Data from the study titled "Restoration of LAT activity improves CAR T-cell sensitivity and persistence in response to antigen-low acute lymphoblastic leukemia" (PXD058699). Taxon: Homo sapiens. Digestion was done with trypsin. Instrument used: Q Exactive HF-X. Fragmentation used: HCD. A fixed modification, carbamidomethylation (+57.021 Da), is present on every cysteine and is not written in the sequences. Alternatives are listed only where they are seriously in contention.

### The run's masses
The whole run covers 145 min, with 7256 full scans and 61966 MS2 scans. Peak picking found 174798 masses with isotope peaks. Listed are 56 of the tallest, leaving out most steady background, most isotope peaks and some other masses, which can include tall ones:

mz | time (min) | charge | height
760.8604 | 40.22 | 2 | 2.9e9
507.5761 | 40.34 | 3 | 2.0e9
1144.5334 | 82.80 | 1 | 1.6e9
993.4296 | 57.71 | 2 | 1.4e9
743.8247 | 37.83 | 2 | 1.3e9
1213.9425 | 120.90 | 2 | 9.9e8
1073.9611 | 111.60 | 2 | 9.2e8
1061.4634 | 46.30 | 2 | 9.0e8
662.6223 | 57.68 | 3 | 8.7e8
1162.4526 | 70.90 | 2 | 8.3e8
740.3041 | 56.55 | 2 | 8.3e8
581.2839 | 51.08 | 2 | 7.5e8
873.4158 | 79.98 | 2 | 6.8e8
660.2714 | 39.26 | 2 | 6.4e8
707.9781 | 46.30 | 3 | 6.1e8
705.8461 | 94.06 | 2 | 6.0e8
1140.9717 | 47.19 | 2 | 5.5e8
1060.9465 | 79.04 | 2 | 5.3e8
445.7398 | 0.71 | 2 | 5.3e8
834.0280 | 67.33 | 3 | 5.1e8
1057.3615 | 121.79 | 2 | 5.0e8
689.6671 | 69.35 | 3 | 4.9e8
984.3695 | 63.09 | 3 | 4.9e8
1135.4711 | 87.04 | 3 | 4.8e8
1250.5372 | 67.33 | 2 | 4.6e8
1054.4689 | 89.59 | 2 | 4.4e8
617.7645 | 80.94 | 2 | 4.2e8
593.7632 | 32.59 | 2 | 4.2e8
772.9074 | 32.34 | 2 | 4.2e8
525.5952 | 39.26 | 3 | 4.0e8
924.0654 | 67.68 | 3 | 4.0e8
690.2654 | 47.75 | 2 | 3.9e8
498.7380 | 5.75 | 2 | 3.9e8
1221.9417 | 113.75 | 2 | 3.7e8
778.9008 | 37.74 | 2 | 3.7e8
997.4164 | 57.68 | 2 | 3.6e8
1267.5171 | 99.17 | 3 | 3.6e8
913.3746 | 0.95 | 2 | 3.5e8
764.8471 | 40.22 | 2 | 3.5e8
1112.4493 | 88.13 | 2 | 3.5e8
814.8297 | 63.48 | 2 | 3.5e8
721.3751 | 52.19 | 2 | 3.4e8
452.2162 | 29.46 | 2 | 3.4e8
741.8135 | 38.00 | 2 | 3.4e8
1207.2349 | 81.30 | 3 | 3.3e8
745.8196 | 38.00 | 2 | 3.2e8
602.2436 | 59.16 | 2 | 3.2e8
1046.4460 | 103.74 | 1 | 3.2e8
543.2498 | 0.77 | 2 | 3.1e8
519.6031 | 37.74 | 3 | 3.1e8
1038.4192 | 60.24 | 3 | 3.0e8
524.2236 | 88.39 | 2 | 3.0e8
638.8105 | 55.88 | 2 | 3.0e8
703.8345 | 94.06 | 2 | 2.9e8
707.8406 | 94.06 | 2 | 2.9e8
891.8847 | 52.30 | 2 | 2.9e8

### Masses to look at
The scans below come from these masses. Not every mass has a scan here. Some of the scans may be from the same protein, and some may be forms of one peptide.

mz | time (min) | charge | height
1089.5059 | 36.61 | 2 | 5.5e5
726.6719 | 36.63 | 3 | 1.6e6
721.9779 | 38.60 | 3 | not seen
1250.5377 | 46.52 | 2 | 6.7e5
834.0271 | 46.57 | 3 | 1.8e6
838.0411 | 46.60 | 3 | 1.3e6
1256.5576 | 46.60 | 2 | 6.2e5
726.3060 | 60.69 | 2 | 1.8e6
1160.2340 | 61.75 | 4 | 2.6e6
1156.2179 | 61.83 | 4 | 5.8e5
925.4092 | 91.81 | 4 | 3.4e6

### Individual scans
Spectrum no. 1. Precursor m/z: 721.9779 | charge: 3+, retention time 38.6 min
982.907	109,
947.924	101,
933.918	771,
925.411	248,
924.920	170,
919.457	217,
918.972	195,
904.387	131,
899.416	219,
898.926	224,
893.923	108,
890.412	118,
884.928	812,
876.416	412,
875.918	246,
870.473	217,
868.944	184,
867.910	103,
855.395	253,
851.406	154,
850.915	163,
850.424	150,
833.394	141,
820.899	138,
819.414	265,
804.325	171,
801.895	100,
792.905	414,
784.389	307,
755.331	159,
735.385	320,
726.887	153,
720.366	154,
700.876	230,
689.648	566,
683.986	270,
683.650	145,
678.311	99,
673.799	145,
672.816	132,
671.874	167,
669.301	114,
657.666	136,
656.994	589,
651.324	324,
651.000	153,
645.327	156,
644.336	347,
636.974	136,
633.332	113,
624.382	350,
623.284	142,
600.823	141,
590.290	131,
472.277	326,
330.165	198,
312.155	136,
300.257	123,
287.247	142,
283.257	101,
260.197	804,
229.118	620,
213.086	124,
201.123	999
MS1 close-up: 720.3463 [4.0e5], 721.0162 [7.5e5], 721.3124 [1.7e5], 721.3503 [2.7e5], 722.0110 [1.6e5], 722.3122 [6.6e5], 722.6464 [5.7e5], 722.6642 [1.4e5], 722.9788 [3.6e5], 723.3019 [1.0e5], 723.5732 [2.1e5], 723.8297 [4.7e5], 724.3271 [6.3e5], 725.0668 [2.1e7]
First choice: TVS[+79.9663]DNS[+79.9663]LSNSRGEGKPDLK, about even, 60% / T[+79.9663]VSDNS[+79.9663]LSNSRGEGKPDLK, less likely, 5%
The peaks do not settle the modification site.
From: Formin-binding protein 1 (FNBP1, Q96RU3), if the peptide is right
Fragment ions (top candidate):
mz,ion
201.12,b2
260.20,y2
472.28,y4
600.82,y11^2+
644.34,y12^2+
700.88,y13^2+
735.39,y14-H3PO4^2+
784.39,y14^2+
890.41,y16-NH3^2+
898.93,y16^2+

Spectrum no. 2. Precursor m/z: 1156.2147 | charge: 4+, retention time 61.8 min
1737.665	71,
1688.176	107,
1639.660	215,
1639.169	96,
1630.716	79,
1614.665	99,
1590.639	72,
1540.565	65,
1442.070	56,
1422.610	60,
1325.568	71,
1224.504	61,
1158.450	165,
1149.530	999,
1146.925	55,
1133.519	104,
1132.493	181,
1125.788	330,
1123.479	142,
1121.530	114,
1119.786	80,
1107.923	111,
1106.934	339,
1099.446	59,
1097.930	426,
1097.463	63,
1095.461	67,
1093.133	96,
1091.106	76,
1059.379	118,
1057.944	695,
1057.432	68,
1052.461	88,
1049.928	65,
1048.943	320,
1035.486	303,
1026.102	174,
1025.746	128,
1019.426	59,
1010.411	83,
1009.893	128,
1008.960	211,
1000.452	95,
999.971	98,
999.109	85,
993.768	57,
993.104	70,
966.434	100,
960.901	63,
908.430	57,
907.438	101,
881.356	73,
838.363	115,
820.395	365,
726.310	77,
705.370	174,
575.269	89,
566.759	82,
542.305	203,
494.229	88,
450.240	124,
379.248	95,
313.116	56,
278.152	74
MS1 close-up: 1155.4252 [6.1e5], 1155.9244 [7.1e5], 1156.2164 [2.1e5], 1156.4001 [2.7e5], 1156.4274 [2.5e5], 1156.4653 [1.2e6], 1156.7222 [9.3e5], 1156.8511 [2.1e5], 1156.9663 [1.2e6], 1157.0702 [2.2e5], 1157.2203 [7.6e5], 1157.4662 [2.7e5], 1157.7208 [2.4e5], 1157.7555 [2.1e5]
First choice: RQSGLYDSQNPPTVNNCAQDRES[+79.9663]PDGS[+79.9663]YTEEQSQESEMK, about even, 60% / RQSGLYDSQNPPT[+79.9663]VNNCAQDRES[+79.9663]PDGSYTEEQSQESEMK, less likely, 15% / RQSGLYDSQNPPT[+79.9663]VNNCAQDRESPDGS[+79.9663]YTEEQSQESEMK, less likely, 5%
The peaks do not settle the modification site.
From: Formin-binding protein 1 (FNBP1, Q96RU3), if the peptide is right
Fragment ions (top candidate):
mz,ion
278.15,y2
494.23,y4
542.31,b5
566.76,b10-NH3^2+
575.27,b10^2+
705.37,b6
820.40,b7
838.36,y7
907.44,b8
966.43,y8
1035.49,b9
1095.46,y9
1121.53,a10
1132.49,b10-NH3
1149.53,b10
1158.45,y29^3+
1224.50,y10
1325.57,y11
1614.67,y14-H3PO4
1639.66,y28-H3PO4^2+
1688.18,y29-H3PO4^2+

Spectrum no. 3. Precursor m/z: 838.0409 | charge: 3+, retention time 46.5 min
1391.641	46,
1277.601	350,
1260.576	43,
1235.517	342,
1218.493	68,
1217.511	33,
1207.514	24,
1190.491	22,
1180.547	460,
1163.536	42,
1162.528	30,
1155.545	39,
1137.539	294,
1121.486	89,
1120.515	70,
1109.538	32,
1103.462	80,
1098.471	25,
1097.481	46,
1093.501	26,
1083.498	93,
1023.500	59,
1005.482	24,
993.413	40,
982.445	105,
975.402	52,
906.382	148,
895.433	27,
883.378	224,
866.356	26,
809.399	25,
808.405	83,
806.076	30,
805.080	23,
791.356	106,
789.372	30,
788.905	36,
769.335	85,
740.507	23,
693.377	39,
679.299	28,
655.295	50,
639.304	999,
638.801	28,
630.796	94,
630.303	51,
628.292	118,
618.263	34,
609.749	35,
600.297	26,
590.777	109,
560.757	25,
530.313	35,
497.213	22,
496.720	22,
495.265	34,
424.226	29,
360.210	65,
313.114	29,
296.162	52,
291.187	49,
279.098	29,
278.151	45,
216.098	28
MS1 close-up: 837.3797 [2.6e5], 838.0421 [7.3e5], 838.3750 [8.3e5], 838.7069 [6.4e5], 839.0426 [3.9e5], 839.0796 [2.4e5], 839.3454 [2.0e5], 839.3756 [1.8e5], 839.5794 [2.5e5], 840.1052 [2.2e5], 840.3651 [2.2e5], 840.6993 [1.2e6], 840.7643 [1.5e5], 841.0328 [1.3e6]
First choice: R[+6.0201]QS[+79.9663]GLYDSQNPPTVNNCAQDR[+6.0201], almost certain, 99%
From: Formin-binding protein 1 (FNBP1, Q96RU3)
Fragment ions:
mz,ion
216.10,int SQ
279.10,int YD
291.19,b2
296.16,y2
360.21,b3-H3PO4
424.23,y3
495.27,y4
497.21,b8^2+
530.31,b5-H3PO4
590.78,y10^2+
600.30,a5
609.75,b10-NH3^2+
618.26,b10^2+
628.29,b5
630.30,y11-H2O^2+
630.80,y11-NH3^2+
639.30,y11^2+
655.30,y5
693.38,b6-H3PO4
769.34,y6
791.36,b6
808.41,b7-H3PO4
866.36,y7-NH3
883.38,y7
895.43,b8-H3PO4
906.38,b7
975.40,b8-H2O
982.45,y8
993.41,b8
1023.50,b9-H3PO4
1083.50,y9
1103.46,b9-H2O
1137.54,b10-H3PO4
1162.53,y10-H2O
1163.54,y10-H2O isotope
1180.55,y10
1207.51,a10
1217.51,b10-H2O
1218.49,b10-NH3
1235.52,b10
1260.58,y11-NH3
1277.60,y11
1391.64,y12

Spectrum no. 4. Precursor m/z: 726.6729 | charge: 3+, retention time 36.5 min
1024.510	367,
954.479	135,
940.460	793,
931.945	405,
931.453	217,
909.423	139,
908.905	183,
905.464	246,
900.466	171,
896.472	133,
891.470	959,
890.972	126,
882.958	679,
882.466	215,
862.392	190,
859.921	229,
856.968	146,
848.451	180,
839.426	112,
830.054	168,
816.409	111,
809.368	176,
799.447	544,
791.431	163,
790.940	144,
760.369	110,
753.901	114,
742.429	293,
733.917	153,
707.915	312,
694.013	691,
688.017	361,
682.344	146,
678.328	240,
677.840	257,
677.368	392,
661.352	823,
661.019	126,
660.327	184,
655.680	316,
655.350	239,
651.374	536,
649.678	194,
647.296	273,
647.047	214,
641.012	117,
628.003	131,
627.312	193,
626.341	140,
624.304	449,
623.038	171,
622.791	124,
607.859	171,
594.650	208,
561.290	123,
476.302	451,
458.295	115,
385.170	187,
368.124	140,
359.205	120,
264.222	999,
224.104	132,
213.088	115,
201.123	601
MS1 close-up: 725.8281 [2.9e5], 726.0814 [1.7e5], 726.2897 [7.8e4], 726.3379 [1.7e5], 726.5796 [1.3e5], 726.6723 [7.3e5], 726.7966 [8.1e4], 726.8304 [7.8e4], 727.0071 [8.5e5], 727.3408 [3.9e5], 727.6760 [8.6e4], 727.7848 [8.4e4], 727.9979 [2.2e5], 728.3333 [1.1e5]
First choice: TVS[+79.9663]DNS[+79.9663]LSNSR[+6.0201]GEGK[+4.0251]PDLK[+4.0251], almost certain, 98%
From: Formin-binding protein 1 (FNBP1, Q96RU3)
Fragment ions:
mz,ion
201.12,b2
264.22,y2
368.12,b3
385.17,b4-H3PO4
458.30,y4-H2O
476.30,y4
607.86,y11^2+
651.37,y12^2+
694.01,prec-H3PO4^3+
707.92,y13^2+
742.43,y14-H3PO4^2+
799.45,y15-H3PO4^2+
839.43,y15-H2O^2+
848.45,y15^2+
856.97,y16-H3PO4^2+
908.91,b17-H3PO4^2+
940.46,y17-H3PO4^2+

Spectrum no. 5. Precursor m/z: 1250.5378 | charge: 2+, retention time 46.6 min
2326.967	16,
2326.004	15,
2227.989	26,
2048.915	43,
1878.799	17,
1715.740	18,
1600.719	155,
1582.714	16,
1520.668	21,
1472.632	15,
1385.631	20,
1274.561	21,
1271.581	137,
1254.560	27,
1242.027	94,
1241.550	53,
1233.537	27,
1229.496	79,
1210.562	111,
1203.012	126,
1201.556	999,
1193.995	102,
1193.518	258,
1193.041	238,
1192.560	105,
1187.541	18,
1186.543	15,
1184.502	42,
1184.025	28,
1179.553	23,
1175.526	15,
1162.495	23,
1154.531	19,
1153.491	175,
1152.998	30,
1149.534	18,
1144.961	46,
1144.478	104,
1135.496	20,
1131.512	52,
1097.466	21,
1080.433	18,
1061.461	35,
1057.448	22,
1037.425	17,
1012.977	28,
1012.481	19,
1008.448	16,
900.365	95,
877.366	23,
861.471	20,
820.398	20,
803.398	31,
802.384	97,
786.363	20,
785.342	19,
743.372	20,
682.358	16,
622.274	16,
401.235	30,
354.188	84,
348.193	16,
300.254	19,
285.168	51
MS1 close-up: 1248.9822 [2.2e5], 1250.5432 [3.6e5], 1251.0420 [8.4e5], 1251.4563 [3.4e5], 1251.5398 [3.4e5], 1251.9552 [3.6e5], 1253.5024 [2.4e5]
First choice: RQS[+79.9663]GLYDSQNPPTVNNCAQDR, almost certain, 99%
From: Formin-binding protein 1 (FNBP1, Q96RU3)
Fragment ions:
mz,ion
285.17,b2
354.19,b3-H3PO4
622.27,b5
785.34,b6
802.38,b7-H3PO4
820.40,b15-H3PO4^2+
877.37,y7
900.37,b7
1097.47,b19-NH3^2+
1131.51,b10-H3PO4
1201.56,prec-H3PO4^2+
1229.50,b10
1241.55,prec-H2O^2+
1242.03,prec-NH3^2+
1254.56,y11-NH3
1271.58,y11
1385.63,y12
1582.71,y14-H2O
1600.72,y14
1715.74,y15
1878.80,y16
2048.92,y18
2227.99,b20-H3PO4
2326.97,y20-NH3

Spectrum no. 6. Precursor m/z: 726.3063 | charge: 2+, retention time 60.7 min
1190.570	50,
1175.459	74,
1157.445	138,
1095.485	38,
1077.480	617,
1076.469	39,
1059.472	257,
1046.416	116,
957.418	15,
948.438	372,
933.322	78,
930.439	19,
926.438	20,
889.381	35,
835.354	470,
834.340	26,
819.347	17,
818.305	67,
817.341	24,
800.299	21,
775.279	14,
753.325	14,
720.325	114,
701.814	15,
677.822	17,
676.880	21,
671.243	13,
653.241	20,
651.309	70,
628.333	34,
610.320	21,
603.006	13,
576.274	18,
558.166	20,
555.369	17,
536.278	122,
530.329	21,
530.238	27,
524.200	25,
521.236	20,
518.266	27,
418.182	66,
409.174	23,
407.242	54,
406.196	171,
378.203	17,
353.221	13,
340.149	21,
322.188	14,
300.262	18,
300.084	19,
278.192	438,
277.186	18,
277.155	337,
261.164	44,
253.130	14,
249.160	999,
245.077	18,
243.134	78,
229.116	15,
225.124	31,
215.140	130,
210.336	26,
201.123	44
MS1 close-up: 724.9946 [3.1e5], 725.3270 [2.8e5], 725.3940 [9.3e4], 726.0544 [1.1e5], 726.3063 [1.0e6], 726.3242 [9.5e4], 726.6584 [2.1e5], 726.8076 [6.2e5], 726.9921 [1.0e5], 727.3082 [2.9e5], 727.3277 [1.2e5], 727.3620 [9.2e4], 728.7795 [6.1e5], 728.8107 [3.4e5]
First choice: YIEIDS[+79.9663]DEEPR[+6.0201], almost certain, 99%
From: Protein SDA1 homolog (SDAD1, Q9NVU7)
Fragment ions:
mz,ion
215.14,int IE-CO
225.12,int IE-H2O
243.13,int IE
245.08,int DE
249.16,a2
261.16,y2-NH3
277.16,b2
278.19,y2
378.20,a3
406.20,b3
407.24,y3
418.18,y7-H3PO4^2+
518.27,y4-H2O
536.28,y4
651.31,y5
720.33,y6-H3PO4
800.30,y6-H2O
818.31,y6
835.35,y7-H3PO4
933.32,y7
948.44,y8-H3PO4
1046.42,y8
1077.48,y9-H3PO4
1157.45,y9-H2O
1175.46,y9
1190.57,y10-H3PO4

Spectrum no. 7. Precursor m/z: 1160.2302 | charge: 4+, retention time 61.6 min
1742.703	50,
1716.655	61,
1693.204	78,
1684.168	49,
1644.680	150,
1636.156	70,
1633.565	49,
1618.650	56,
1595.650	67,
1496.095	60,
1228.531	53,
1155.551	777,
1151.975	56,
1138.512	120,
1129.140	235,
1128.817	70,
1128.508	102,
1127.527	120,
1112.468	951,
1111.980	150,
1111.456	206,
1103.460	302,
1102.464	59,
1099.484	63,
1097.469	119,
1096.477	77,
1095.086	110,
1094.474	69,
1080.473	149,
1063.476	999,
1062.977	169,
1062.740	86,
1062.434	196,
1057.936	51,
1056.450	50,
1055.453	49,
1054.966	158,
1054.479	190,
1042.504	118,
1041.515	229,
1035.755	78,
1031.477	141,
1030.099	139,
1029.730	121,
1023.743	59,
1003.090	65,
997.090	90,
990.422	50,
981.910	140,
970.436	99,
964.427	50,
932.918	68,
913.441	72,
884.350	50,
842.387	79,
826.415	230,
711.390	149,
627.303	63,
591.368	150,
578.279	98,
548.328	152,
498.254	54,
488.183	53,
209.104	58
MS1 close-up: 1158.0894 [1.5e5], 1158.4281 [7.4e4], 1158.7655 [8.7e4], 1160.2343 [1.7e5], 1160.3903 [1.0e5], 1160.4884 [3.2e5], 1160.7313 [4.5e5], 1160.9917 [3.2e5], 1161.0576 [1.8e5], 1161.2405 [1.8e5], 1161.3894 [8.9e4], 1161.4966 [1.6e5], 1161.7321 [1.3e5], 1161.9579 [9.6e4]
First choice: R[+6.0201]QSGLYDSQNPPTVNNCAQDR[+6.0201]ES[+79.9663]PDGS[+79.9663]YTEEQSQESEMK[+4.0251], about even, 45% / R[+6.0201]QSGLYDSQNPPTVNNCAQDR[+6.0201]ES[+79.9663]PDGSYT[+79.9663]EEQSQESEMK[+4.0251], less likely, 15% / R[+6.0201]QSGLYDSQNPPTVNNCAQDR[+6.0201]ES[+79.9663]PDGSY[+79.9663]TEEQSQESEMK[+4.0251], less likely, 15% / R[+6.0201]QSGLYDSQNPPT[+79.9663]VNNCAQDR[+6.0201]ES[+79.9663]PDGSYTEEQSQESEMK[+4.0251], less likely, 5%
The peaks do not settle the modification site.
From: Formin-binding protein 1 (FNBP1, Q96RU3), if the peptide is right
Fragment ions (top candidate):
mz,ion
498.25,y4
548.33,b5
578.28,b10^2+
627.30,y5
711.39,b6
826.42,b7
842.39,y7
913.44,b8
970.44,y8
1041.52,b9
1099.48,y9
1138.51,b10-NH3
1155.55,b10
1228.53,y10
1496.10,y25-H3PO4^2+
1636.16,y27-H2O^2+
1644.68,y28-H3PO4^2+
1693.20,y29-H3PO4^2+
1716.66,y14

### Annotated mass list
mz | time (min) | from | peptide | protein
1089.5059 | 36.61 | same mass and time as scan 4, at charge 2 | TVS[+79.9663]DNS[+79.9663]LSNSR[+6.0201]GEGK[+4.0251]PDLK[+4.0251] | FNBP1
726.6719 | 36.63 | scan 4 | TVS[+79.9663]DNS[+79.9663]LSNSR[+6.0201]GEGK[+4.0251]PDLK[+4.0251] | FNBP1
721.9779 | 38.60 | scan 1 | TVS[+79.9663]DNS[+79.9663]LSNSRGEGKPDLK (uncertain) | FNBP1, if the peptide is right
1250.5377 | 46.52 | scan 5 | RQS[+79.9663]GLYDSQNPPTVNNCAQDR | FNBP1
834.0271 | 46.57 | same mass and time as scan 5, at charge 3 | RQS[+79.9663]GLYDSQNPPTVNNCAQDR | FNBP1
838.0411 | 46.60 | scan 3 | R[+6.0201]QS[+79.9663]GLYDSQNPPTVNNCAQDR[+6.0201] | FNBP1
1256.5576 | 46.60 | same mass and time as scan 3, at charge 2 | R[+6.0201]QS[+79.9663]GLYDSQNPPTVNNCAQDR[+6.0201] | FNBP1
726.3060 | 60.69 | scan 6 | YIEIDS[+79.9663]DEEPR[+6.0201] | SDAD1
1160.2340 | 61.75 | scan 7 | R[+6.0201]QSGLYDSQNPPTVNNCAQDR[+6.0201]ES[+79.9663]PDGS[+79.9663]YTEEQSQESEMK[+4.0251] (only a guess) | FNBP1, if the peptide is right
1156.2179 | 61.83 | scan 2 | RQSGLYDSQNPPTVNNCAQDRES[+79.9663]PDGS[+79.9663]YTEEQSQESEMK (uncertain) | FNBP1, if the peptide is right
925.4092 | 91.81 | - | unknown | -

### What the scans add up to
- Scans 3, 4 and 5: 2 peptides of Formin-binding protein 1 (FNBP1, Q96RU3). These scans cover residues 294-312 and 495-515 of its 617 residues. Scans 1, 2 and 7 may belong here too.